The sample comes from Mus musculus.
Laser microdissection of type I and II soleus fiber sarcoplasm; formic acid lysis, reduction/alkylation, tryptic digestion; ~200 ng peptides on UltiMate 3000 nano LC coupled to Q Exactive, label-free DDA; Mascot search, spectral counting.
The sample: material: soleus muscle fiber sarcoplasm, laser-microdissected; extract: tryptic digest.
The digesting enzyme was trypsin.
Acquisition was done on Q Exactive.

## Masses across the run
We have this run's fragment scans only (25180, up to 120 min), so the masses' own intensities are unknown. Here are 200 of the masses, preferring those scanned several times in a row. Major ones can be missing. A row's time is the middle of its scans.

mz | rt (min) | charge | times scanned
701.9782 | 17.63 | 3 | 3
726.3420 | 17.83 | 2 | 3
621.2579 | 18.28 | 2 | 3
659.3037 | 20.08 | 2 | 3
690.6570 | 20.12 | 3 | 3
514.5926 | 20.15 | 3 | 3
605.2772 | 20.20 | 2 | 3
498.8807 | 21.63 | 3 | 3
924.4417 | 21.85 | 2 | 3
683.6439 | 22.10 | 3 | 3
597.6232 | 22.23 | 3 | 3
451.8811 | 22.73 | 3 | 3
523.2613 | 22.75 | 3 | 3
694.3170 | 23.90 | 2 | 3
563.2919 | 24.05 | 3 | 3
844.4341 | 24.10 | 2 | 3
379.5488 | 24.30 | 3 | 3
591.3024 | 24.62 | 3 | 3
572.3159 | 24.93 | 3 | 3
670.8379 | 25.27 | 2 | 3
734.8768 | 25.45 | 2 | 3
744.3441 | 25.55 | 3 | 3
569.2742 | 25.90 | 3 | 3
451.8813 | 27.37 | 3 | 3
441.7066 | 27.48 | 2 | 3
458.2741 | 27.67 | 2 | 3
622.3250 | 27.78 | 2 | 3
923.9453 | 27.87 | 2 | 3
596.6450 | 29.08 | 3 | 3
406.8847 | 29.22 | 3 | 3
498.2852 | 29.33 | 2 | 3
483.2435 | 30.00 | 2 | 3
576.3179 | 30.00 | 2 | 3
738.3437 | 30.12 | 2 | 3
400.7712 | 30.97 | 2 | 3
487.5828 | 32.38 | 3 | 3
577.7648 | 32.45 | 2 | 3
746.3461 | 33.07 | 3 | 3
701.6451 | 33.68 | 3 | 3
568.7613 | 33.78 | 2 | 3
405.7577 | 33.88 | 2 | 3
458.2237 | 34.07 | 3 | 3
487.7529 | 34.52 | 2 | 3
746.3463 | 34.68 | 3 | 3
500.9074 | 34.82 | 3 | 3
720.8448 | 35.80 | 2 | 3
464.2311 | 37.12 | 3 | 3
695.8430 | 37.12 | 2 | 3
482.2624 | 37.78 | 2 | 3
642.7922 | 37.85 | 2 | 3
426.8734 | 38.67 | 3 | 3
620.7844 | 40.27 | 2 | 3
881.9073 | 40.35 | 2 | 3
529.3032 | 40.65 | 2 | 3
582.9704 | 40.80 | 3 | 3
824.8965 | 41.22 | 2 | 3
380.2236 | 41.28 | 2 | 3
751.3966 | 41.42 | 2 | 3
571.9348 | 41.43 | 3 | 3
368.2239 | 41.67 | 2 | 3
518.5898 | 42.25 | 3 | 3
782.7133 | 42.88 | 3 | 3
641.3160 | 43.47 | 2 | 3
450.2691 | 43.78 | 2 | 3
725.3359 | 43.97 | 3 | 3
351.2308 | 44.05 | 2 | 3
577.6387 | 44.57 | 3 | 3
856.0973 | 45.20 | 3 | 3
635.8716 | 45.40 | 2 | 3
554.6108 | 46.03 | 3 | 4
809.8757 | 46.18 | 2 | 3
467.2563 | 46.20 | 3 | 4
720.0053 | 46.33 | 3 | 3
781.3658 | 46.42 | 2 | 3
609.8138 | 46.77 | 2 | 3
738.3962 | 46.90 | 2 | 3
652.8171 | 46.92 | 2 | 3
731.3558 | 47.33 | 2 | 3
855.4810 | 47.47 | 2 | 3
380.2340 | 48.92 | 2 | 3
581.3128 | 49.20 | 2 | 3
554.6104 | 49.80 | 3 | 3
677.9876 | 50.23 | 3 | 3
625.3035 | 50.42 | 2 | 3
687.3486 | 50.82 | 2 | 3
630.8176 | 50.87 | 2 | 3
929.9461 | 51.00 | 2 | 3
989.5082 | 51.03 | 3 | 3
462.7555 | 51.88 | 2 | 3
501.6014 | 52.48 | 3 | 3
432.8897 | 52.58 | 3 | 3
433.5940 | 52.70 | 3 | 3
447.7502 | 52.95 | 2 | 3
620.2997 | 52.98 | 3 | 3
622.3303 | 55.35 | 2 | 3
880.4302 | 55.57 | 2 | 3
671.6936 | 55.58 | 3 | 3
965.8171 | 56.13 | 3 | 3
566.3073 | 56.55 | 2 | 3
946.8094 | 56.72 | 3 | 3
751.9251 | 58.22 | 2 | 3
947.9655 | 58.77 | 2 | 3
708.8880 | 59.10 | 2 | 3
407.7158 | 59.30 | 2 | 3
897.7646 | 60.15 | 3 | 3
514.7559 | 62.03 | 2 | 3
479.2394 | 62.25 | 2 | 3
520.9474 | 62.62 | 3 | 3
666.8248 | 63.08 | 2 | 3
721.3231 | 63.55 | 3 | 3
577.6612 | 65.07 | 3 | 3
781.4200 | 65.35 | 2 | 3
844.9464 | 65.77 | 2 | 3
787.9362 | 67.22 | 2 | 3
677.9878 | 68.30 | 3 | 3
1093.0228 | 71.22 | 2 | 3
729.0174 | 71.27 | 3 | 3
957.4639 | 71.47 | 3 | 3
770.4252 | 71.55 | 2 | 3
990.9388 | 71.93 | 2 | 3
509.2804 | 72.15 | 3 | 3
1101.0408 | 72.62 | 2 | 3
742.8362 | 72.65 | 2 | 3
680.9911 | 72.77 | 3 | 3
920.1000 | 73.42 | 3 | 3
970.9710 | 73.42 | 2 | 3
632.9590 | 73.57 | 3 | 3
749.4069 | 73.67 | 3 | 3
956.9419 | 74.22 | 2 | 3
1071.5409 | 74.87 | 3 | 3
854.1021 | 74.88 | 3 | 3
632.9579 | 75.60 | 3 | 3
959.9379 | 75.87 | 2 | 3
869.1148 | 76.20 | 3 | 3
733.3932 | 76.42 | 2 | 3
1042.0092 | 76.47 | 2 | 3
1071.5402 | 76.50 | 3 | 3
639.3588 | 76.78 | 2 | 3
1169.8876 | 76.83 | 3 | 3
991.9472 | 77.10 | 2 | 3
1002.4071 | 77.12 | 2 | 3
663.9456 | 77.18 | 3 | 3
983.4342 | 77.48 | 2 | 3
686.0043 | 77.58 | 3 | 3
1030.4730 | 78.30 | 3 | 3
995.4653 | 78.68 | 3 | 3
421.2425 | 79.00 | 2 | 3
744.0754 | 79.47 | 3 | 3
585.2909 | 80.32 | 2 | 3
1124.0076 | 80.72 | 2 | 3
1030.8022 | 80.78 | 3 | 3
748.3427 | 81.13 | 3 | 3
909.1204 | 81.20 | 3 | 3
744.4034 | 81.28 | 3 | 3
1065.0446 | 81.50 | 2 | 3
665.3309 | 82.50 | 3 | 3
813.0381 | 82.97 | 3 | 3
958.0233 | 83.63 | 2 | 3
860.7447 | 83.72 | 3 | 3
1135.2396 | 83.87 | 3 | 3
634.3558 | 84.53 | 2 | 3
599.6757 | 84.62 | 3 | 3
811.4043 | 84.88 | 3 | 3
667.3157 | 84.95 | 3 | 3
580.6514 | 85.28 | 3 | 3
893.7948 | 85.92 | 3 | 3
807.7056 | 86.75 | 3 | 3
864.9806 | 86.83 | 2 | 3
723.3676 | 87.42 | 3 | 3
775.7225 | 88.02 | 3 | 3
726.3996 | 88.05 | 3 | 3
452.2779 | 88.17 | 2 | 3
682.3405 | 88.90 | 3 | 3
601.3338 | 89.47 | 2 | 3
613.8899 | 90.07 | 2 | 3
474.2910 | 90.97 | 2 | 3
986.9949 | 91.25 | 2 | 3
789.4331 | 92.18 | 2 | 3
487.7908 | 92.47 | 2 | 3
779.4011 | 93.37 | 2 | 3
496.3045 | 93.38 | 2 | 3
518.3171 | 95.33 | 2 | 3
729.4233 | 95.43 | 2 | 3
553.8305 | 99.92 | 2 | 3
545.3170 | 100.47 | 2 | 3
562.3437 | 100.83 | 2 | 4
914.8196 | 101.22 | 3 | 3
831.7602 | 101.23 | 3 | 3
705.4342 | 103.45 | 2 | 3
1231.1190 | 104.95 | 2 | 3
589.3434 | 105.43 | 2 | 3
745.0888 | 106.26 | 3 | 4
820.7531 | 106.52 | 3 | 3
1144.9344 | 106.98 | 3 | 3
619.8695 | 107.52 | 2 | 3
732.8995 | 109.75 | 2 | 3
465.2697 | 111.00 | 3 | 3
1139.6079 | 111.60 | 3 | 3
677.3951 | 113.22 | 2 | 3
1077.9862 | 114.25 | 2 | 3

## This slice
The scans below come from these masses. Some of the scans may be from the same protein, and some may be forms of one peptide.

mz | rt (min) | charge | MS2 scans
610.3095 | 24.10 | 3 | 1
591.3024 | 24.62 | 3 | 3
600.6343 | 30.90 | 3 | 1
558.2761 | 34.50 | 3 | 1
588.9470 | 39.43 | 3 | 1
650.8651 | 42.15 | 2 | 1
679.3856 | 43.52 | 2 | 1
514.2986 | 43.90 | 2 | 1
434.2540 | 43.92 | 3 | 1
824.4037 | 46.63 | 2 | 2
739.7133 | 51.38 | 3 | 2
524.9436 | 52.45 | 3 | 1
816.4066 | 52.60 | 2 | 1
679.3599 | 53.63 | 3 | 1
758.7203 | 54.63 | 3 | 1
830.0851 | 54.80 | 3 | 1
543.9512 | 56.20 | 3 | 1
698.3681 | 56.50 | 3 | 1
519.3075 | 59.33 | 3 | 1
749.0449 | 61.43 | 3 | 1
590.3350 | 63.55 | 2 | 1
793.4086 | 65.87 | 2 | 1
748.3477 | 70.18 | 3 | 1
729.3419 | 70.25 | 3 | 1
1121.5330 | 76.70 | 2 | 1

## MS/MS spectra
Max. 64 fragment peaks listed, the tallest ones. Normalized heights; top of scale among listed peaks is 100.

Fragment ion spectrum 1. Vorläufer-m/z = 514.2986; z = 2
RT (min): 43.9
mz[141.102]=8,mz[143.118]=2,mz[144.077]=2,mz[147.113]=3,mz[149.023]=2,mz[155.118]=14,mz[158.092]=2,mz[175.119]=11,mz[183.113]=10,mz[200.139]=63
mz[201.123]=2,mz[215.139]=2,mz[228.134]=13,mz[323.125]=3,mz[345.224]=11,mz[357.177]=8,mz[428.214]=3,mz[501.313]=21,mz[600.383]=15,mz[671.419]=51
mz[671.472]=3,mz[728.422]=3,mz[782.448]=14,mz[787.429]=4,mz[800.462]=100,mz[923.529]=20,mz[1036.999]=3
Leading candidate: NIEAVK(+27.99)GLR
Assignment confidence: fairly confident
Alternatives: n/a
Labelled peaks:
* 175.119 = y1
* 345.224 = y3
* 501.313 = y4
* 600.383 = y5
* 671.419 = y6
* 800.462 = y7
* 228.134 = b2
* 357.177 = b3
* 428.214 = b4
* 158.092 = y1-NH3
* 782.448 = y7-H2O
* 200.139 = a2

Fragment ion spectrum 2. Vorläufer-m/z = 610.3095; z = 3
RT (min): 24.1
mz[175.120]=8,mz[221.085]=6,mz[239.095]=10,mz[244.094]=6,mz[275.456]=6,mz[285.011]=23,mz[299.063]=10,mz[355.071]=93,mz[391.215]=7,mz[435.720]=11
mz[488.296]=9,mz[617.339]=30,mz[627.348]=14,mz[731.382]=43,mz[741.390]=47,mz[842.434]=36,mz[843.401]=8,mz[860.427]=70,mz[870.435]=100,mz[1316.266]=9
Leading candidate: VRELENEVENEQK(+57.02)R
Assignment confidence: leaning
Alternatives: VRELENEVENE(+57.02)QKR - doubtful
Labelled peaks (first sequence):
* 175.120 = y1
* 488.296 = y3
* 617.339 = y4
* 731.382 = y5
* 860.427 = y6
* 627.348 = b5
* 741.390 = b6
* 870.435 = b7
* 435.720 = b7++
* 843.401 = y6-NH3
* 244.094 = EN internal

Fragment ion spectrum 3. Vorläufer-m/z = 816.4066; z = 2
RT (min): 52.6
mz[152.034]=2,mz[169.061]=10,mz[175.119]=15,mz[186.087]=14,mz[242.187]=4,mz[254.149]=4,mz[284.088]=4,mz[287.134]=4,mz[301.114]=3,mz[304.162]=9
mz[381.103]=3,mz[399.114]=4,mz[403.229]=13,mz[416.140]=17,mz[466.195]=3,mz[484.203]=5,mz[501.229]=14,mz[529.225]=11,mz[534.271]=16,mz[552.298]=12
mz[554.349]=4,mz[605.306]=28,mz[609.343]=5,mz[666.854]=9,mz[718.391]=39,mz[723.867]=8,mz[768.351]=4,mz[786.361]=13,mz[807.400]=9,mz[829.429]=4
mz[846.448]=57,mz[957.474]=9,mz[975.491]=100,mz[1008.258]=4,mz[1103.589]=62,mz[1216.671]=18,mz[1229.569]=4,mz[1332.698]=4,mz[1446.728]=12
Leading candidate: GQDDLKEQLAMVER
Assignment confidence: confident
Alternatives: n/a
Labelled peaks:
* 175.119 = y1
* 304.162 = y2
* 403.229 = y3
* 534.271 = y4
* 605.306 = y5
* 718.391 = y6
* 846.448 = y7
* 975.491 = y8
* 1103.589 = y9
* 552.298 = y9++
* 1216.671 = y10
* 1446.728 = y12
* 723.867 = y12++
* 186.087 = b2
* 301.114 = b3
* 416.140 = b4
* 529.225 = b5
* 786.361 = b7
* 287.134 = y2-NH3
* 829.429 = y7-NH3
* 957.474 = y8-H2O
* 169.061 = b2-NH3
* 284.088 = b3-NH3
* 399.114 = b4-NH3
* 768.351 = b7-H2O
* 501.229 = a5
* 807.400 = parent-H2O++
* 242.187 = LK internal

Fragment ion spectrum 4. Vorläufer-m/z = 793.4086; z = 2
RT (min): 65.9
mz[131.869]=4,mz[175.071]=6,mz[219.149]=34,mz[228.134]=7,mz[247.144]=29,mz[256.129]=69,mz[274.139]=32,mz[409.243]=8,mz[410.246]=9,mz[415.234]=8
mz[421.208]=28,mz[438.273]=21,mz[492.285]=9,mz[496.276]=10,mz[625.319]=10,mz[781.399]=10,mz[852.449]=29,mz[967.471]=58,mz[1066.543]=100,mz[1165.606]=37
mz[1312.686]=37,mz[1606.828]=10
Leading candidate: SSVFVVDAK(+27.99)ESYVK
Assignment confidence: fairly confident
Alternatives: n/a
Labelled peaks:
* 409.243 = y3
* 496.276 = y4
* 625.319 = y5
* 852.449 = y7
* 967.471 = y8
* 1066.543 = y9
* 1165.606 = y10
* 1312.686 = y11
* 175.071 = b2
* 274.139 = b3
* 421.208 = b4
* 256.129 = b3-H2O
* 219.149 = VF-CO internal
* 228.134 = AK(+27.99) internal
* 247.144 = VF internal

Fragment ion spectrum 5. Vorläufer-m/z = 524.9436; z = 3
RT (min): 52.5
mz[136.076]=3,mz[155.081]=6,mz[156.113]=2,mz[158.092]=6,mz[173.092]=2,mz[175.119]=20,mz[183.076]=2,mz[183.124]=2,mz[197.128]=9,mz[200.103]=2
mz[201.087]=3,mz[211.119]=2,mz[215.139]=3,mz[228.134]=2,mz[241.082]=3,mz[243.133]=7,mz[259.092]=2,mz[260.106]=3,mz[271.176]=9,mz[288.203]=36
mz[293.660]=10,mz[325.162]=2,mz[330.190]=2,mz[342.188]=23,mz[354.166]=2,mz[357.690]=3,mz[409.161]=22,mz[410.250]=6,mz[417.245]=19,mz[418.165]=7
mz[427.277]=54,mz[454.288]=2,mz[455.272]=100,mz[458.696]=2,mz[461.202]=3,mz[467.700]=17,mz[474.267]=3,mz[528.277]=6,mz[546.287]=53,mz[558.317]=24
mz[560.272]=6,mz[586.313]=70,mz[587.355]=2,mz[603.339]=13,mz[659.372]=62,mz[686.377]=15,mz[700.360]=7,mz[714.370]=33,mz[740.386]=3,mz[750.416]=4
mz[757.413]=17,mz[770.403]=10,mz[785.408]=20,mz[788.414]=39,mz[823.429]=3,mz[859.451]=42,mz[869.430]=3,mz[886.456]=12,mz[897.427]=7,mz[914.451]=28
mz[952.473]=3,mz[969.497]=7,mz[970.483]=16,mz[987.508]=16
Leading candidate: RANLMQAEIEELR
Assignment confidence: confident
Alternatives: n/a
Labelled peaks:
* 175.119 = y1
* 288.203 = y2
* 417.245 = y3
* 546.287 = y4
* 659.372 = y5
* 330.190 = y5++
* 788.414 = y6
* 859.451 = y7
* 987.508 = y8
* 342.188 = b3
* 455.272 = b4
* 586.313 = b5
* 293.660 = b5++
* 714.370 = b6
* 357.690 = b6++
* 785.408 = b7
* 914.451 = b8
* 158.092 = y1-NH3
* 271.176 = y2-NH3
* 528.277 = y4-H2O
* 770.403 = y6-H2O
* 969.497 = y8-H2O
* 970.483 = y8-NH3
* 211.119 = b2-NH3
* 325.162 = b3-NH3
* 897.427 = b8-NH3
* 427.277 = a4
* 558.317 = a5
* 686.377 = a6
* 757.413 = a7
* 886.456 = a8
* 173.092 = AE-CO internal
* 183.076 = AE-H2O internal
* 200.103 = QA internal
* 201.087 = AE internal
* 215.139 = EI-CO internal
* 228.134 = NL internal
* 241.082 = EE-H2O internal
* 243.133 = EI internal
* 259.092 = EE internal
* 260.106 = MQ internal

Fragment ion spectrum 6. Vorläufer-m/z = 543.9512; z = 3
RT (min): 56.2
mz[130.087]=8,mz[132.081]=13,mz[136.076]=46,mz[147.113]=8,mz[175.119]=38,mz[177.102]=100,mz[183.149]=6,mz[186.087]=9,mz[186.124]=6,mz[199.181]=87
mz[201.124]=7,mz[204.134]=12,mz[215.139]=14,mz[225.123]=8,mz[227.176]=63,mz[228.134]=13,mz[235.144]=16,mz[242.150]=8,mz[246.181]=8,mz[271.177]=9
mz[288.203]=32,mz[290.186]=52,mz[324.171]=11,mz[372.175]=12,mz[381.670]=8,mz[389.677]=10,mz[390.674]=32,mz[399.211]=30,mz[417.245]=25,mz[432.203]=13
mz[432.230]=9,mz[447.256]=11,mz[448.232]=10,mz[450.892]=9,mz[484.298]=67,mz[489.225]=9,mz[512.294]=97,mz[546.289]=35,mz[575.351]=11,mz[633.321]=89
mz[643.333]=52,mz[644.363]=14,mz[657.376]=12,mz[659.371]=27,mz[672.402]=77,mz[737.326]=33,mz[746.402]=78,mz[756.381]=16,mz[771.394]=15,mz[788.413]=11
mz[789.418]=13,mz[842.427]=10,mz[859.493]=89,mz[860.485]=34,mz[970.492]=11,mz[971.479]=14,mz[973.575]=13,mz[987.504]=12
Compared with scan 5, this peptide measures about 57.02 Da heavier. The peaks in common include scan 5's y1, y2, y3, y4, y5, y6 and y8. Moved by the same mass: scan 5's b3 to 399.211, b4 to 512.294, b5 to 643.333, b6 to 771.394, b7 to 842.427.
Leading candidate: (+57.02)-RANLMQAEIEELR
Assignment confidence: leaning
Alternatives: n/a
Labelled peaks:
* 175.119 = y1
* 288.203 = y2
* 417.245 = y3
* 546.289 = y4
* 659.371 = y5
* 788.413 = y6
* 987.504 = y8
* 399.211 = b3
* 512.294 = b4
* 643.333 = b5
* 771.394 = b6
* 842.427 = b7
* 971.479 = b8
* 271.177 = y2-NH3
* 970.492 = y8-NH3
* 484.298 = a4
* 372.175 = EIE internal

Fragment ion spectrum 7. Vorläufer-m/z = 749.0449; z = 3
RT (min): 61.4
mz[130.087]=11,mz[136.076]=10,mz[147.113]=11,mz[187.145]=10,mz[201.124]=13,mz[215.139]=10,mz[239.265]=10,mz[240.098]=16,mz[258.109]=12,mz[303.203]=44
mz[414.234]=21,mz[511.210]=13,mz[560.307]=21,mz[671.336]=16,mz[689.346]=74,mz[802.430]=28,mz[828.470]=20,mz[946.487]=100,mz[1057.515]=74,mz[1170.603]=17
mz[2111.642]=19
Leading candidate: TKLEQQVDDLEGSLEQEK(+27.99)K
Assignment confidence: fairly confident
Alternatives: n/a
Labelled peaks:
* 147.113 = y1
* 303.203 = y2
* 560.307 = y4
* 689.346 = y5
* 802.430 = y6
* 946.487 = y8
* 414.234 = b7++
* 1057.515 = b9
* 1170.603 = b10
* 130.087 = y1-NH3
* 671.336 = y5-H2O
* 201.124 = SL internal
* 240.098 = EQ-H2O internal
* 258.109 = EQ internal

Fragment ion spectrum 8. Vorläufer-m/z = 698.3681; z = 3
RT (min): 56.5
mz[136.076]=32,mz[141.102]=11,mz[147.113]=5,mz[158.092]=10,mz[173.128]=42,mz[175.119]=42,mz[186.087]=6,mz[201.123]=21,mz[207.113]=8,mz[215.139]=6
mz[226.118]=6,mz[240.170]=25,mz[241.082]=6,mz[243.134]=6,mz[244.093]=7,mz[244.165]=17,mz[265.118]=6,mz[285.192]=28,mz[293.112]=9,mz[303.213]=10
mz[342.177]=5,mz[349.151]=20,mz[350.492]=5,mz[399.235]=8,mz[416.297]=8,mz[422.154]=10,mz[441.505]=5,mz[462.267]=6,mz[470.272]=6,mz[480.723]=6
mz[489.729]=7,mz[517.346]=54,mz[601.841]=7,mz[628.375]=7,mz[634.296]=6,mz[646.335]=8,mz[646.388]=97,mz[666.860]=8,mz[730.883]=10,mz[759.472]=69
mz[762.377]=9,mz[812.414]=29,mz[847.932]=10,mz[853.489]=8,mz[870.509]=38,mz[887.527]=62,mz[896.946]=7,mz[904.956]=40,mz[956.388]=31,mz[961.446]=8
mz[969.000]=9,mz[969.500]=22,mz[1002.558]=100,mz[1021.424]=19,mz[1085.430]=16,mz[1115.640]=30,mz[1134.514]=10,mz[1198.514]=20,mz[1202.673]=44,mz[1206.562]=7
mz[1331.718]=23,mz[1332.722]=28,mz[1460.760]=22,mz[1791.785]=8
Leading candidate: (+57.02)-VKNAYEESLDQLETLKR
Assignment confidence: fairly confident
Alternatives: n/a
Labelled peaks:
* 175.119 = y1
* 303.213 = y2
* 416.297 = y3
* 517.346 = y4
* 646.388 = y5
* 759.472 = y6
* 887.527 = y7
* 1002.558 = y8
* 1115.640 = y9
* 1202.673 = y10
* 601.841 = y10++
* 1331.718 = y11
* 1460.760 = y12
* 730.883 = y12++
* 812.414 = y13++
* 847.932 = y14++
* 904.956 = y15++
* 969.000 = y16++
* 646.335 = y16+++
* 285.192 = b2
* 399.235 = b3
* 470.272 = b4
* 762.377 = b6
* 489.729 = b8++
* 1206.562 = b10
* 158.092 = y1-NH3
* 628.375 = y5-H2O
* 870.509 = y7-NH3
* 480.723 = b8-H2O++
* 173.128 = SL-CO internal
* 186.087 = NA internal
* 201.123 = SL internal
* 215.139 = TL internal
* 243.134 = LE internal
* 244.093 = DQ internal
* 265.118 = YE-CO internal
* 293.112 = YE internal
* 349.151 = NAY internal
* 422.154 = YEE internal
* 136.076 = imm(Y)
* 1332.722 = y11 isotope

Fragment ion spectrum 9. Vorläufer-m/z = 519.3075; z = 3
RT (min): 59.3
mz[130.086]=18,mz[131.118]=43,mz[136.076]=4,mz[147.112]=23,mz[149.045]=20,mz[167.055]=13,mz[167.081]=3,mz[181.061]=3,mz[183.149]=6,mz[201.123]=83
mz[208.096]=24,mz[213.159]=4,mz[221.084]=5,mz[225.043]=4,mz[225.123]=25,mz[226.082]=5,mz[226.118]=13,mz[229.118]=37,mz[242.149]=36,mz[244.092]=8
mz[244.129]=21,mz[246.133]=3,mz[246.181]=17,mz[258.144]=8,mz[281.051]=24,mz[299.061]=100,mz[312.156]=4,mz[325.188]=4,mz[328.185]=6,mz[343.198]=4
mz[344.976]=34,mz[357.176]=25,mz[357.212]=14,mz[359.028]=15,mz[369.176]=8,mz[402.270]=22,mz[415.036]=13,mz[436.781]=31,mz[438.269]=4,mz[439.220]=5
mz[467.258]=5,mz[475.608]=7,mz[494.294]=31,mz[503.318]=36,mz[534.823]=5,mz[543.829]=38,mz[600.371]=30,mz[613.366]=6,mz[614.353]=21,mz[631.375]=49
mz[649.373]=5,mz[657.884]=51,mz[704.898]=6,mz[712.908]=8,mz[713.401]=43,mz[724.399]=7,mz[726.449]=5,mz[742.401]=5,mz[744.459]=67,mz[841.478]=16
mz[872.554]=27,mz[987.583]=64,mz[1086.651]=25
Leading candidate: LQDLVDKLQTK(+27.99)VK
Assignment confidence: fairly confident
Alternatives: n/a
Labelled peaks:
* 147.112 = y1
* 246.181 = y2
* 402.270 = y3
* 503.318 = y4
* 631.375 = y5
* 744.459 = y6
* 872.554 = y7
* 436.781 = y7++
* 987.583 = y8
* 494.294 = y8++
* 1086.651 = y9
* 543.829 = y9++
* 600.371 = y10++
* 657.884 = y11++
* 242.149 = b2
* 357.176 = b3
* 130.086 = y1-NH3
* 613.366 = y5-H2O
* 614.353 = y5-NH3
* 726.449 = y6-H2O
* 534.823 = y9-H2O++
* 649.373 = y11-NH3++
* 712.908 = y12-H2O++
* 713.401 = y12-NH3++
* 225.123 = b2-NH3
* 201.123 = DL-CO internal
* 213.159 = LV internal
* 229.118 = DL internal
* 244.092 = QD internal
* 244.129 = DK internal
* 258.144 = TK(+27.99) internal
* 328.185 = DLV internal
* 343.198 = VDK internal
* 357.212 = DKL internal

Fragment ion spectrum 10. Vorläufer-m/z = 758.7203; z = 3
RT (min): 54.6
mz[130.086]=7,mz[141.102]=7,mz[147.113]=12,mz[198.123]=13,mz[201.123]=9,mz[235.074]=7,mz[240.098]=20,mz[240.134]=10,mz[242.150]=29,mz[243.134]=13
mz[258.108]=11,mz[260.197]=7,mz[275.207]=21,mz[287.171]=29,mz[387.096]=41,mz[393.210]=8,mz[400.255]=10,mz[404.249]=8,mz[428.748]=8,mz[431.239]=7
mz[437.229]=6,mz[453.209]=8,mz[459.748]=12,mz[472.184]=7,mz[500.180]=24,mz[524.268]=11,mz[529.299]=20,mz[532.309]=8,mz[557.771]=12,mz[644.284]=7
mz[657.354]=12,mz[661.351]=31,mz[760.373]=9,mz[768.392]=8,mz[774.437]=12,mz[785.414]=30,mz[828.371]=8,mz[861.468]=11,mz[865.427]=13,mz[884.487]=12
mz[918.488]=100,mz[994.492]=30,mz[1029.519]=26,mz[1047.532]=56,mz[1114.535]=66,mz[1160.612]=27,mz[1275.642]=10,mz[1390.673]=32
Leading candidate: (+57.02)-TKLEQQVDDLEGSLEQEKK
Assignment confidence: leaning
Alternatives: n/a
Labelled peaks:
* 147.113 = y1
* 275.207 = y2
* 404.249 = y3
* 532.309 = y4
* 661.351 = y5
* 774.437 = y6
* 861.468 = y7
* 431.239 = y7++
* 918.488 = y8
* 459.748 = y8++
* 1047.532 = y9
* 524.268 = y9++
* 1160.612 = y10
* 1275.642 = y11
* 1390.673 = y12
* 994.492 = y17++
* 287.171 = b2
* 400.255 = b3
* 529.299 = b4
* 657.354 = b5
* 785.414 = b6
* 393.210 = b6++
* 884.487 = b7
* 1114.535 = b9
* 557.771 = b9++
* 130.086 = y1-NH3
* 1029.519 = y9-H2O
* 768.392 = b6-NH3
* 201.123 = SL internal
* 240.098 = EQ-H2O internal
* 243.134 = LE internal
* 258.108 = EQ internal

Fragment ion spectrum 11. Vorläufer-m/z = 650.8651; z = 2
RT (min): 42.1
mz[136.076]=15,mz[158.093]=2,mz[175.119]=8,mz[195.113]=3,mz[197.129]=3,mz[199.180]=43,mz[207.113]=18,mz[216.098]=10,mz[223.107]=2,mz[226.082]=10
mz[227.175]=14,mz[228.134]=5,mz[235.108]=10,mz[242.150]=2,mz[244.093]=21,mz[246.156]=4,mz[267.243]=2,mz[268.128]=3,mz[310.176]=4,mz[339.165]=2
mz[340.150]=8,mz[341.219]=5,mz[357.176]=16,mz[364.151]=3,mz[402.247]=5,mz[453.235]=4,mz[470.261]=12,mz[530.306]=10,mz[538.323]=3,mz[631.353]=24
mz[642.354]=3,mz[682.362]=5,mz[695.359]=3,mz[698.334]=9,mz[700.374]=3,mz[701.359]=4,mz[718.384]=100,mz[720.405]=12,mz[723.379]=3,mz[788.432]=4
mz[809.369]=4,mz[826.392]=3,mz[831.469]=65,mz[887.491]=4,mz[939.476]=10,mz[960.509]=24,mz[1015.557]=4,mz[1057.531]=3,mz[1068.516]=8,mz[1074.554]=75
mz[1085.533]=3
Leading candidate: LINELSTQK(+27.99)AR
Assignment confidence: fairly confident
Alternatives: n/a
Labelled peaks:
* 175.119 = y1
* 246.156 = y2
* 402.247 = y3
* 530.306 = y4
* 631.353 = y5
* 718.384 = y6
* 831.469 = y7
* 960.509 = y8
* 1074.554 = y9
* 227.175 = b2
* 341.219 = b3
* 470.261 = b4
* 158.093 = y1-NH3
* 700.374 = y6-H2O
* 701.359 = y6-NH3
* 1057.531 = y9-NH3
* 453.235 = b4-NH3
* 199.180 = a2
* 642.354 = parent-NH3++
* 216.098 = NE-CO internal
* 226.082 = NE-H2O internal
* 228.134 = IN internal
* 244.093 = NE internal
* 339.165 = INE-H2O internal
* 357.176 = INE internal

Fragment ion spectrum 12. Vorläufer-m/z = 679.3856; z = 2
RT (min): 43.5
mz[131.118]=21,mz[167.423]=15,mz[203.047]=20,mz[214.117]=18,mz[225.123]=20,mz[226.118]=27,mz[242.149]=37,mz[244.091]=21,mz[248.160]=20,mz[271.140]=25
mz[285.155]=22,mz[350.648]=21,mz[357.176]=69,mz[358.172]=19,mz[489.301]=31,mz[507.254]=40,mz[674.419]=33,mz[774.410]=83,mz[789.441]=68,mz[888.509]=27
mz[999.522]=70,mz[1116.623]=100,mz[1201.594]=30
Compared with scan 9, this peptide measures about 198.14 Da lighter. The peaks in common include that scan's b2 and b3. Shifted by that mass: that scan's y7 to 674.419 (y5 here), y8 to 789.441 (y6 here), y9 to 888.509 (y7 here).
Leading candidate: LQDLVDK(+57.02)LQTK
Assignment confidence: leaning
Alternatives: n/a
Labelled peaks:
* 248.160 = y2
* 489.301 = y4
* 674.419 = y5
* 789.441 = y6
* 888.509 = y7
* 1116.623 = y9
* 242.149 = b2
* 357.176 = b3
* 225.123 = b2-NH3
* 244.091 = QD internal

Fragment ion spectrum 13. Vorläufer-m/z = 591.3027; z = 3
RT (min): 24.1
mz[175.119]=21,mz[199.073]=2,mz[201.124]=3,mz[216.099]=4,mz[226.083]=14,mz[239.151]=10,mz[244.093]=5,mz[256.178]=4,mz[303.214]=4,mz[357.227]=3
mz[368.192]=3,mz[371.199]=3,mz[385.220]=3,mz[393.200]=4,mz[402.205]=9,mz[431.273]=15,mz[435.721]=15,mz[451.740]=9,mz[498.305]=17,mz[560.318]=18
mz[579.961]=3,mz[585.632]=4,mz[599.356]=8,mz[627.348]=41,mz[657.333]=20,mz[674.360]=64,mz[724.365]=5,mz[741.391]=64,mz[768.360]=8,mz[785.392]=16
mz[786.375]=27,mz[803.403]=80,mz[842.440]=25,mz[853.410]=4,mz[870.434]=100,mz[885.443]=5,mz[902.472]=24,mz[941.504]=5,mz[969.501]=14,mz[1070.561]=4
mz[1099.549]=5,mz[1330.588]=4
Leading candidate: VRELENEVENEQKR
Assignment confidence: confident
Alternatives: n/a
Labelled peaks:
* 175.119 = y1
* 303.214 = y2
* 431.273 = y3
* 560.318 = y4
* 674.360 = y5
* 803.403 = y6
* 402.205 = y6++
* 902.472 = y7
* 451.740 = y7++
* 256.178 = b2
* 385.220 = b3
* 498.305 = b4
* 627.348 = b5
* 741.391 = b6
* 371.199 = b6++
* 870.434 = b7
* 435.721 = b7++
* 969.501 = b8
* 657.333 = y5-NH3
* 785.392 = y6-H2O
* 786.375 = y6-NH3
* 393.200 = y6-H2O++
* 885.443 = y7-NH3
* 239.151 = b2-NH3
* 368.192 = b3-NH3
* 724.365 = b6-NH3
* 853.410 = b7-NH3
* 357.227 = a3
* 599.356 = a5
* 842.440 = a7
* 941.504 = a8
* 585.632 = parent-NH3+++
* 216.099 = EN-CO internal
* 226.083 = EN-H2O internal
* 244.093 = EN internal

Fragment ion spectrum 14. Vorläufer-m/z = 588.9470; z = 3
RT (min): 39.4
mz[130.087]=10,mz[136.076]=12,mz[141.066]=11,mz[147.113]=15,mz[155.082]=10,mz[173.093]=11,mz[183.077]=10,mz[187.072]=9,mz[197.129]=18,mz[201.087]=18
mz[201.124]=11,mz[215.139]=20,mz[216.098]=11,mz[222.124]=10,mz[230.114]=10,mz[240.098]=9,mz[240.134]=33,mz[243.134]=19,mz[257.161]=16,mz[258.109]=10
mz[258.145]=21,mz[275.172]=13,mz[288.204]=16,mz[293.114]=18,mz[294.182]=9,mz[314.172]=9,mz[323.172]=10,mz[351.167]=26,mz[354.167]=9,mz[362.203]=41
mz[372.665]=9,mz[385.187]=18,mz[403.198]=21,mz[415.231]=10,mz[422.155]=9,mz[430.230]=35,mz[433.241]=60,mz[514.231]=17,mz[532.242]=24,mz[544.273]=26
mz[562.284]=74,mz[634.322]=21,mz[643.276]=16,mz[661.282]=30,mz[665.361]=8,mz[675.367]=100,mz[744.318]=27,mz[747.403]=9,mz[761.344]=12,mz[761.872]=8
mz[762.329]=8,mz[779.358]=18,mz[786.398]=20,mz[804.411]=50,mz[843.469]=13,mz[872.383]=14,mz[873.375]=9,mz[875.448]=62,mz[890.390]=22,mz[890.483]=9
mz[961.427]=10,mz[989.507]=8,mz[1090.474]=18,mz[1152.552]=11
Leading candidate: (-17.03)-QKYEETQAELEASQK
Assignment confidence: confident
Alternatives: n/a
Labelled peaks:
* 147.113 = y1
* 275.172 = y2
* 362.203 = y3
* 433.241 = y4
* 562.284 = y5
* 675.367 = y6
* 804.411 = y7
* 875.448 = y8
* 240.134 = b2
* 403.198 = b3
* 532.242 = b4
* 661.282 = b5
* 762.329 = b6
* 890.390 = b7
* 961.427 = b8
* 1090.474 = b9
* 130.087 = y1-NH3
* 257.161 = y2-H2O
* 258.145 = y2-NH3
* 173.093 = y3-NH3++
* 415.231 = y4-H2O
* 544.273 = y5-H2O
* 786.398 = y7-H2O
* 222.124 = b2-H2O
* 385.187 = b3-H2O
* 514.231 = b4-H2O
* 258.109 = b4-NH3++
* 643.276 = b5-H2O
* 744.318 = b6-H2O
* 372.665 = b6-H2O++
* 872.383 = b7-H2O
* 183.077 = AE-H2O internal
* 201.087 = AE internal
* 215.139 = EL-CO internal
* 216.098 = SQ internal
* 230.114 = TQ internal
* 243.134 = EL internal
* 293.114 = YE internal
* 314.172 = AEL internal
* 422.155 = YEE internal
* 136.076 = imm(Y)

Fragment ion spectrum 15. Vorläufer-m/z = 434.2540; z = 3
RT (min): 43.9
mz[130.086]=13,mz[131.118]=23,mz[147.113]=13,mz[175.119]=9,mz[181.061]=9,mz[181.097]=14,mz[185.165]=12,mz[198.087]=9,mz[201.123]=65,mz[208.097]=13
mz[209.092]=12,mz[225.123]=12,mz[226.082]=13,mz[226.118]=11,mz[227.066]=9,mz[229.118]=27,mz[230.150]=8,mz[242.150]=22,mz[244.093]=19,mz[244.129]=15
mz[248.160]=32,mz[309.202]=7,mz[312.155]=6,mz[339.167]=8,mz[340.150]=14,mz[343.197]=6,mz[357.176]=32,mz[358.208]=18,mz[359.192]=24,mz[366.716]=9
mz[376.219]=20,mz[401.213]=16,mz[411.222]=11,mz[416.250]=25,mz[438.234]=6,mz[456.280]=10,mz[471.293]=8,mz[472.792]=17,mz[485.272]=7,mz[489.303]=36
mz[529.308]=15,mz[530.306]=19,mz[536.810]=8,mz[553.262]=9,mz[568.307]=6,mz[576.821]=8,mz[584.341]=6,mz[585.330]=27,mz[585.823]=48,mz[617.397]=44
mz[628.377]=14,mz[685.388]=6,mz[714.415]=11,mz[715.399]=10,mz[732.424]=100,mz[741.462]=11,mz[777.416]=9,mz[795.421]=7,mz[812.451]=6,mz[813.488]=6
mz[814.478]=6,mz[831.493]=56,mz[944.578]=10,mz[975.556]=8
Against scan 9, the neutral mass is about 255.16 Da lighter. Recurring here: that scan's b2, b3 and y1. Moved by the same mass, divided by the ion's charge: scan 9's y4 to 248.160 (y2 here), y5 to 376.219 (y3 here), y6 to 489.303 (y4 here), y7 to 617.397 (y5 here), y7++ to 309.202 (y5++ here).
Leading candidate: LQDLVDKLQTK
Assignment confidence: confident
Alternatives: n/a
Labelled peaks:
* 147.113 = y1
* 248.160 = y2
* 376.219 = y3
* 489.303 = y4
* 617.397 = y5
* 309.202 = y5++
* 732.424 = y6
* 366.716 = y6++
* 831.493 = y7
* 416.250 = y7++
* 944.578 = y8
* 472.792 = y8++
* 530.306 = y9++
* 242.150 = b2
* 357.176 = b3
* 812.451 = b7
* 130.086 = y1-NH3
* 230.150 = y2-H2O
* 358.208 = y3-H2O
* 359.192 = y3-NH3
* 471.293 = y4-H2O
* 714.415 = y6-H2O
* 715.399 = y6-NH3
* 813.488 = y7-H2O
* 585.330 = y10-H2O++
* 585.823 = y10-NH3++
* 225.123 = b2-NH3
* 339.167 = b3-H2O
* 340.150 = b3-NH3
* 795.421 = b7-NH3
* 201.123 = DL-CO internal
* 229.118 = DL internal
* 244.093 = QD internal
* 244.129 = DK internal
* 343.197 = VDK internal
* 456.280 = LVDK internal
* 485.272 = DKLQ internal
Probably mixed in: EPPSFLVKPER, 3+, precursor 433.58. Ions: y1 175.119, y3 401.213, y4 529.308, y5 628.377, y6 741.462, y8 975.556

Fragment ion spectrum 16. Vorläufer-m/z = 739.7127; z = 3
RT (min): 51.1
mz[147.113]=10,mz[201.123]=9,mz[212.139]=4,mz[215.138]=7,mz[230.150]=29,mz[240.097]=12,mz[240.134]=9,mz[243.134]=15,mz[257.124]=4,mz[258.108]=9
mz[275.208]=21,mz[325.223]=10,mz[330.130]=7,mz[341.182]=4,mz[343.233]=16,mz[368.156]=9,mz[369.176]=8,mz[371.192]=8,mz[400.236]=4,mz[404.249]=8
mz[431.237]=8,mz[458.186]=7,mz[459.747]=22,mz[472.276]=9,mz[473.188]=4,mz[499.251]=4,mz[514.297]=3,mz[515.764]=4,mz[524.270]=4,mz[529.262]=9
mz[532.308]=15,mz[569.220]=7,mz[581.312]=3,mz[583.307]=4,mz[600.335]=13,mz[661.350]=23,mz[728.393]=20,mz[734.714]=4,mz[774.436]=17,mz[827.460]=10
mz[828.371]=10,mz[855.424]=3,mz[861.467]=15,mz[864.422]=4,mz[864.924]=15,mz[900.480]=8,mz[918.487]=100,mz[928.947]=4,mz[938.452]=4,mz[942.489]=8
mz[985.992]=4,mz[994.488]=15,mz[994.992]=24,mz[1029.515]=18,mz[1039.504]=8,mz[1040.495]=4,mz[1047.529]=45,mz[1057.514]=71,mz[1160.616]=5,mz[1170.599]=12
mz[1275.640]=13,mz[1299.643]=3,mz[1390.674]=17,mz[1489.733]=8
Compared with scan 7, this peptide measures about 28.00 Da lighter. The peaks in common include scan 7's b9, b10 and y1. Shifted by that mass: that scan's y2 to 275.208, y4 to 532.308, y5 to 661.350, y6 to 774.436, y8 to 918.487.
Leading candidate: TKLEQQVDDLEGSLEQEKK
Assignment confidence: confident
Alternatives: n/a
Labelled peaks:
* 147.113 = y1
* 275.208 = y2
* 404.249 = y3
* 532.308 = y4
* 661.350 = y5
* 774.436 = y6
* 861.467 = y7
* 431.237 = y7++
* 918.487 = y8
* 459.747 = y8++
* 1047.529 = y9
* 524.270 = y9++
* 1160.616 = y10
* 1275.640 = y11
* 1390.674 = y12
* 1489.733 = y13
* 994.488 = y17++
* 230.150 = b2
* 343.233 = b3
* 472.276 = b4
* 600.335 = b5
* 728.393 = b6
* 827.460 = b7
* 942.489 = b8
* 1057.514 = b9
* 529.262 = b9++
* 1170.599 = b10
* 1299.643 = b11
* 514.297 = y4-H2O
* 900.480 = y8-H2O
* 1029.515 = y9-H2O
* 864.422 = y15-H2O++
* 864.924 = y15-NH3++
* 928.947 = y16-H2O++
* 212.139 = b2-H2O
* 325.223 = b3-H2O
* 583.307 = b5-NH3
* 1039.504 = b9-H2O
* 1040.495 = b9-NH3
* 201.123 = SL internal
* 215.138 = LE-CO internal
* 240.097 = EQ-H2O internal
* 243.134 = LE internal
* 257.124 = QQ internal
* 258.108 = EQ internal
* 330.130 = VDD internal
* 371.192 = LEQ internal
* 458.186 = QVDD internal
* 473.188 = DDLE internal
* 499.251 = LEQQ internal
* 994.992 = y17++ isotope

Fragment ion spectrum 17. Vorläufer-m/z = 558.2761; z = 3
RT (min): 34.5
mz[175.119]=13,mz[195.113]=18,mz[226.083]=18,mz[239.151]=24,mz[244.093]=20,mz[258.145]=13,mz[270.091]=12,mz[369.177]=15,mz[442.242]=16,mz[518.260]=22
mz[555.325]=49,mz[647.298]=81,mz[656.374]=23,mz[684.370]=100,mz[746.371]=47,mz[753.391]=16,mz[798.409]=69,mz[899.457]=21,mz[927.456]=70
Leading candidate: (+57.02)-VRELENEVENEQK
Assignment confidence: leaning
Alternatives: n/a
Labelled peaks:
* 518.260 = y4
* 647.298 = y5
* 746.371 = y6
* 442.242 = b3
* 555.325 = b4
* 684.370 = b5
* 798.409 = b6
* 927.456 = b7
* 258.145 = y2-NH3
* 656.374 = a5
* 899.457 = a7
* 226.083 = EN-H2O internal
* 244.093 = EN internal

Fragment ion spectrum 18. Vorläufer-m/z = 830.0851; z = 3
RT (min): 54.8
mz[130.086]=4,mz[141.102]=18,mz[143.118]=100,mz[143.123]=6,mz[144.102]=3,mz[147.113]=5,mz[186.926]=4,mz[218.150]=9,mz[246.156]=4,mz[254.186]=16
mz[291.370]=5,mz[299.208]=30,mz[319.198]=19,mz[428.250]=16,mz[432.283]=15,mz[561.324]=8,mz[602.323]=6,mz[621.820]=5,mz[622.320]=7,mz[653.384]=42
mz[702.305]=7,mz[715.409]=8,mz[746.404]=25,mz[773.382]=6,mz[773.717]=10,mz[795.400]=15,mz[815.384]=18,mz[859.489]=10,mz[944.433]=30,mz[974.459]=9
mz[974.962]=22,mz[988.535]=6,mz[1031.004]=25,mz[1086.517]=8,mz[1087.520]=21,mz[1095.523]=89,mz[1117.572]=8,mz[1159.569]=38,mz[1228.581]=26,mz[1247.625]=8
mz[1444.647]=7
Leading candidate: (+57.02)-IKELTERAEDEEEINAELTAK
Assignment confidence: fairly confident
Alternatives: n/a
Labelled peaks:
* 147.113 = y1
* 218.150 = y2
* 319.198 = y3
* 432.283 = y4
* 561.324 = y5
* 746.404 = y7
* 859.489 = y8
* 988.535 = y9
* 1117.572 = y10
* 974.459 = y17++
* 1031.004 = y18++
* 1095.523 = y19++
* 1159.569 = y20++
* 773.382 = y20+++
* 299.208 = b2
* 428.250 = b3
* 621.820 = b10++
* 815.384 = b13++
* 130.086 = y1-NH3
* 1086.517 = y19-H2O++
* 141.102 = b2-H2O++
* 143.118 = a1
* 622.320 = b10++ isotope
* 773.717 = y20+++ isotope

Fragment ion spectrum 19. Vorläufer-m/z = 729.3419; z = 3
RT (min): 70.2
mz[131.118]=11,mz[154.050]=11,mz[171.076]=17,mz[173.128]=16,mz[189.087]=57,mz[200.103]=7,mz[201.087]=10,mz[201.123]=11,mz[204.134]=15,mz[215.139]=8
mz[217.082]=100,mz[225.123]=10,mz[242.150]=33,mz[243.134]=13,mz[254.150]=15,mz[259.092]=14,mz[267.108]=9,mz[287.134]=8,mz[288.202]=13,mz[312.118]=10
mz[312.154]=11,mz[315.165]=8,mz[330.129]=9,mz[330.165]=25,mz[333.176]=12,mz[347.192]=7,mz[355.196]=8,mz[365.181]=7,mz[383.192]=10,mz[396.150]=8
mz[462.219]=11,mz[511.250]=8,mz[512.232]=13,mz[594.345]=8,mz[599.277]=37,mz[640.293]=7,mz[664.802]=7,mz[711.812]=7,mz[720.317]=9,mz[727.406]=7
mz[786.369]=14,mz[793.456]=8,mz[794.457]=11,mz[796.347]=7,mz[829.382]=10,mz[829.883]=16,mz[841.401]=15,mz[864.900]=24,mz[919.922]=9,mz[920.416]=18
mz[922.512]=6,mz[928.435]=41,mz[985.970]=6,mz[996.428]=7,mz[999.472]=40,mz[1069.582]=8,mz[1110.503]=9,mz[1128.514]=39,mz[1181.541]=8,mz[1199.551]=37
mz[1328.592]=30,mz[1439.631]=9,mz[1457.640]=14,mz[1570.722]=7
Leading candidate: SELQASLEEAEASLEHEEGK
Assignment confidence: confident
Alternatives: n/a
Labelled peaks:
* 204.134 = y2
* 333.176 = y3
* 462.219 = y4
* 599.277 = y5
* 841.401 = y7
* 928.435 = y8
* 999.472 = y9
* 1128.514 = y10
* 1199.551 = y11
* 1328.592 = y12
* 664.802 = y12++
* 1457.640 = y13
* 1570.722 = y14
* 829.382 = y15++
* 864.900 = y16++
* 217.082 = b2
* 330.165 = b3
* 315.165 = y3-H2O
* 1110.503 = y10-H2O
* 1181.541 = y11-H2O
* 1439.631 = y13-H2O
* 720.317 = y13-H2O++
* 919.922 = y17-H2O++
* 920.416 = y17-NH3++
* 312.154 = b3-H2O
* 511.250 = b5-H2O
* 512.232 = b5-NH3
* 189.087 = a2
* 173.128 = SL-CO internal
* 200.103 = QA internal
* 201.087 = EA internal
* 201.123 = SL internal
* 215.139 = EL-CO internal
* 225.123 = EL-H2O internal
* 242.150 = LQ internal
* 243.134 = EL internal
* 259.092 = EE internal
* 267.108 = EH internal
* 287.134 = QAS internal
* 312.118 = EEA-H2O internal
* 330.129 = EEA internal
* 396.150 = EHE internal
* 829.883 = y15++ isotope

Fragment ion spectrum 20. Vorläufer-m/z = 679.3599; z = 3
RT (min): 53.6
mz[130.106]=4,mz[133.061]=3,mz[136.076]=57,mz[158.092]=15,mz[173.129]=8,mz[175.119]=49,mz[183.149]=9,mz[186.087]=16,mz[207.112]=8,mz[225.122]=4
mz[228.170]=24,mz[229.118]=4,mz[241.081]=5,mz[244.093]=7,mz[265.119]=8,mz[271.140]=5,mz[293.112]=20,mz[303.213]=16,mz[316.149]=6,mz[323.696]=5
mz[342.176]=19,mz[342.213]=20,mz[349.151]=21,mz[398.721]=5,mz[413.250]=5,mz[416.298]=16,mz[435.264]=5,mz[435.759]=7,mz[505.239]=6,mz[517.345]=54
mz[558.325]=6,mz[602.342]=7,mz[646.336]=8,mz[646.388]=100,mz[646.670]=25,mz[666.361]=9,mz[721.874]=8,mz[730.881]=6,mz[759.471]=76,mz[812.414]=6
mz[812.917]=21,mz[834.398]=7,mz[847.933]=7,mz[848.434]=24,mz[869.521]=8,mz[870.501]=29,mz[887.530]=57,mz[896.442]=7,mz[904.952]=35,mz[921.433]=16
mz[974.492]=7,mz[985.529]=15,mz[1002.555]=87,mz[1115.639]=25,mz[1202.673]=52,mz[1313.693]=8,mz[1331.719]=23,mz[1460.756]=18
Compared with scan 8, this peptide measures about 57.02 Da lighter. Shared peaks include scan 8's y10, y11, y12, y12++, y13++, y14++, y15++ and y16+++. Moved by the same mass: scan 8's b2 to 228.170, b3 to 342.213, b4 to 413.250.
Leading candidate: VKNAYEESLDQLETLKR
Assignment confidence: confident
Alternatives: n/a
Labelled peaks:
* 175.119 = y1
* 303.213 = y2
* 416.298 = y3
* 517.345 = y4
* 646.388 = y5
* 323.696 = y5++
* 759.471 = y6
* 887.530 = y7
* 1002.555 = y8
* 1115.639 = y9
* 558.325 = y9++
* 1202.673 = y10
* 1331.719 = y11
* 666.361 = y11++
* 1460.756 = y12
* 730.881 = y12++
* 812.414 = y13++
* 847.933 = y14++
* 904.952 = y15++
* 646.336 = y16+++
* 228.170 = b2
* 342.213 = b3
* 413.250 = b4
* 834.398 = b7
* 921.433 = b8
* 158.092 = y1-NH3
* 869.521 = y7-H2O
* 870.501 = y7-NH3
* 435.264 = y7-H2O++
* 435.759 = y7-NH3++
* 985.529 = y8-NH3
* 1313.693 = y11-H2O
* 721.874 = y12-H2O++
* 896.442 = y15-NH3++
* 186.087 = NA internal
* 229.118 = LD internal
* 244.093 = DQ internal
* 265.119 = YE-CO internal
* 293.112 = YE internal
* 316.149 = SLD internal
* 349.151 = NAY internal
* 136.076 = imm(Y)

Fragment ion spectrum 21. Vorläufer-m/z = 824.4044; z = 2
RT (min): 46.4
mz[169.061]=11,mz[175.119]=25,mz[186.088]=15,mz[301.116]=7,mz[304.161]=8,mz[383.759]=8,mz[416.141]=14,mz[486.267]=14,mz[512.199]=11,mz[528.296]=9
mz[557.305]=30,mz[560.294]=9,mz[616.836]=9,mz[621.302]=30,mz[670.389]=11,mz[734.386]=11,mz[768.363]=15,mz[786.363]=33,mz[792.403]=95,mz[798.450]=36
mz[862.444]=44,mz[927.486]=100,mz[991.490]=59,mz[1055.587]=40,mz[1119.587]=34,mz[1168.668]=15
Relative to scan 3, this peptide measures about 16.00 Da heavier. Shared peaks include scan 3's b2, b3, b4, b7, y1 and y2. Moved by the same mass: scan 3's y5 to 621.302, y6 to 734.386, y7 to 862.444, y8 to 991.490, y9 to 1119.587.
Leading candidate: GQDDLKEQLAM(+15.99)VER
Assignment confidence: confident
Alternatives: n/a
Labelled peaks:
* 175.119 = y1
* 304.161 = y2
* 621.302 = y5
* 734.386 = y6
* 862.444 = y7
* 991.490 = y8
* 1119.587 = y9
* 560.294 = y9++
* 616.836 = y10++
* 186.088 = b2
* 301.116 = b3
* 416.141 = b4
* 786.363 = b7
* 486.267 = y4-CH4SO
* 557.305 = y5-CH4SO
* 670.389 = y6-CH4SO
* 798.450 = y7-CH4SO
* 927.486 = y8-CH4SO
* 1055.587 = y9-CH4SO
* 528.296 = y9-CH4SO++
* 1168.668 = y10-CH4SO
* 169.061 = b2-NH3
* 512.199 = b5-NH3
* 792.403 = parent-CH4SO++

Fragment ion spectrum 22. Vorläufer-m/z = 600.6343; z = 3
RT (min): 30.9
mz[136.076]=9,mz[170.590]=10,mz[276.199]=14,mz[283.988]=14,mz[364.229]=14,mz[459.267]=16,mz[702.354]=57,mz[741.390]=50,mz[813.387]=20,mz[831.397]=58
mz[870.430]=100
Leading candidate: VRELENEVENEQK(+27.99)R
Assignment confidence: tentative
Alternatives: n/a
Labelled peaks:
* 459.267 = y3
* 702.354 = y5
* 831.397 = y6
* 741.390 = b6
* 870.430 = b7
* 813.387 = b13++

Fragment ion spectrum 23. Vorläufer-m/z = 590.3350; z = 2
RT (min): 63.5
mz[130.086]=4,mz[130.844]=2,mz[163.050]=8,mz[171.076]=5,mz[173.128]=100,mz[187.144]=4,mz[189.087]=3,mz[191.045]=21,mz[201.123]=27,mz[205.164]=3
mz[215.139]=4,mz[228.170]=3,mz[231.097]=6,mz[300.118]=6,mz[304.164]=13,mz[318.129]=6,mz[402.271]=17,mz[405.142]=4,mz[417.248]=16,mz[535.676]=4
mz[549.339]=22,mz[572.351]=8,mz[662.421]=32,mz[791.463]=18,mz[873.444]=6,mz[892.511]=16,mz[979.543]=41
Leading candidate: SLSTELFK(+27.99)VK
Assignment confidence: fairly confident
Alternatives: n/a
Labelled peaks:
* 402.271 = y3
* 549.339 = y4
* 662.421 = y5
* 791.463 = y6
* 892.511 = y7
* 979.543 = y8
* 201.123 = b2
* 130.086 = y1-NH3
* 228.170 = y2-H2O
* 173.128 = a2
* 171.076 = ST-H2O internal
* 189.087 = ST internal
* 231.097 = TE internal
* 300.118 = STE-H2O internal
* 304.164 = FK(+27.99) internal
* 318.129 = STE internal
* 417.248 = LFK(+27.99) internal

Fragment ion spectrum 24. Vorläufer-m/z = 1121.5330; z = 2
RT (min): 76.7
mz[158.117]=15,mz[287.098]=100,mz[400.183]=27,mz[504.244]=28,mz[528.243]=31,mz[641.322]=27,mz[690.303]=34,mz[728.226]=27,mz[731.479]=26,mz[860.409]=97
Leading candidate: (+57.02)-NDLQLQVQAEADGLADAEER
Assignment confidence: tentative
Alternatives: n/a
Labelled peaks:
* 504.244 = y4
* 690.303 = y6
* 860.409 = y8
* 287.098 = b2
* 400.183 = b3
* 528.243 = b4
* 641.322 = b5

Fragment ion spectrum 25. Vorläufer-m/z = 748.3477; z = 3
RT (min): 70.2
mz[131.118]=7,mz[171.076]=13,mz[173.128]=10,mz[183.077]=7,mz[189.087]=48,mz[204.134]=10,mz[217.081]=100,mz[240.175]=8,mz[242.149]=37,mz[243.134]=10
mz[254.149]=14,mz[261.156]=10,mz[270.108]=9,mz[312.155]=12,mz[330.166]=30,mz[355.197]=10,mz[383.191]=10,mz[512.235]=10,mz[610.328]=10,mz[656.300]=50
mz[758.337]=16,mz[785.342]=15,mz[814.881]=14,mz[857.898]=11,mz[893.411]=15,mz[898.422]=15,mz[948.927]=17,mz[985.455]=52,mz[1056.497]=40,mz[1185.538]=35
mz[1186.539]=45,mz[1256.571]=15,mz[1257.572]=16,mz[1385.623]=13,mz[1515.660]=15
Leading candidate: SELQASLEEAEASLEH(+57.02)EEGK
Assignment confidence: tentative
Alternatives: SELQASLEEAEASLEHE(+57.02)EGK - doubtful; SELQASLEEAEASLEHEE(+57.02)GK - doubtful; SELQASLEEAEASLEHEEGK(+57.02) - doubtful
Labelled peaks (first sequence):
* 204.134 = y2
* 656.300 = y5
* 785.342 = y6
* 898.422 = y7
* 985.455 = y8
* 1056.497 = y9
* 1185.538 = y10
* 1256.571 = y11
* 1385.623 = y12
* 857.898 = y15++
* 893.411 = y16++
* 217.081 = b2
* 330.166 = b3
* 948.927 = y17-NH3++
* 312.155 = b3-H2O
* 512.235 = b5-NH3
* 189.087 = a2
* 242.149 = LQ internal
* 243.134 = EL internal
* 1186.539 = y10 isotope
* 1257.572 = y11 isotope

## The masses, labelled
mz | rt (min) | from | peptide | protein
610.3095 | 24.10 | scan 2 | VRELENEVENEQK(+57.02)R (uncertain) | Myh4, if the peptide is right
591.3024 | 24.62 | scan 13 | VRELENEVENEQKR | Myh4
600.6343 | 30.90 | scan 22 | VRELENEVENEQK(+27.99)R (only a guess) | Myh4, if the peptide is right
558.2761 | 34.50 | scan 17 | (+57.02)-VRELENEVENEQK (uncertain) | Myh4, if the peptide is right
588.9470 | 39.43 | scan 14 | (-17.03)-QKYEETQAELEASQK | Myh4
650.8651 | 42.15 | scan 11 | LINELSTQK(+27.99)AR | Myh4
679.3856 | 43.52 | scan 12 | LQDLVDK(+57.02)LQTK (uncertain) | Myh4, if the peptide is right
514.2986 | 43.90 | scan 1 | NIEAVK(+27.99)GLR | Myh4
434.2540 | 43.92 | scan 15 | LQDLVDKLQTK | Myh4
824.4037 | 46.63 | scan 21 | GQDDLKEQLAM(+15.99)VER | Myh4
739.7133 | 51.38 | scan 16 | TKLEQQVDDLEGSLEQEKK | Myh4 (or a close relative)
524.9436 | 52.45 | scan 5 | RANLMQAEIEELR | Myh4
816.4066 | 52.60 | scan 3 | GQDDLKEQLAMVER | Myh4
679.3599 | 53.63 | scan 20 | VKNAYEESLDQLETLKR | Myh4
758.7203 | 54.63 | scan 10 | (+57.02)-TKLEQQVDDLEGSLEQEKK (uncertain) | Myh4 (or a close relative), if the peptide is right
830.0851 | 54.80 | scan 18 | (+57.02)-IKELTERAEDEEEINAELTAK | Myh4
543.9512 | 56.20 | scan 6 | (+57.02)-RANLMQAEIEELR (uncertain) | Myh4, if the peptide is right
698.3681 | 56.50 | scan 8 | (+57.02)-VKNAYEESLDQLETLKR | Myh4
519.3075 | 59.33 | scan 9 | LQDLVDKLQTK(+27.99)VK | Myh4
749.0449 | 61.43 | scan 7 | TKLEQQVDDLEGSLEQEK(+27.99)K | Myh4 (or a close relative)
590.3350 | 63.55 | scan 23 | SLSTELFK(+27.99)VK | Myh4
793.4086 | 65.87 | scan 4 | SSVFVVDAK(+27.99)ESYVK | Myh4
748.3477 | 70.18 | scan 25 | SELQASLEEAEASLEH(+57.02)EEGK (only a guess) | Myh4, if the peptide is right
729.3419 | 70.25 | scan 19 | SELQASLEEAEASLEHEEGK | Myh4
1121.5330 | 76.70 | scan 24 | (+57.02)-NDLQLQVQAEADGLADAEER (only a guess) | Myh4, if the peptide is right

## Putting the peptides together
- Scans 1, 3, 4, 5, 7, 8, 9, 11, 13, 14, 15, 16, 18, 19, 20, 21 and 23: 14 peptides of Myosin-4 (Myh4, Q5SX39). These scans cover residues 36-49, 923-943, 1029-1047, 1273-1283, 1462-1476, 1480-1504, 1542-1561, 1667-1693, 1823-1845 and 1868-1880 of its 1939 residues. 1 of the peptides could also come from a close relative. Scans 2, 6, 10, 12, 17, 22, 24 and 25 may belong here too.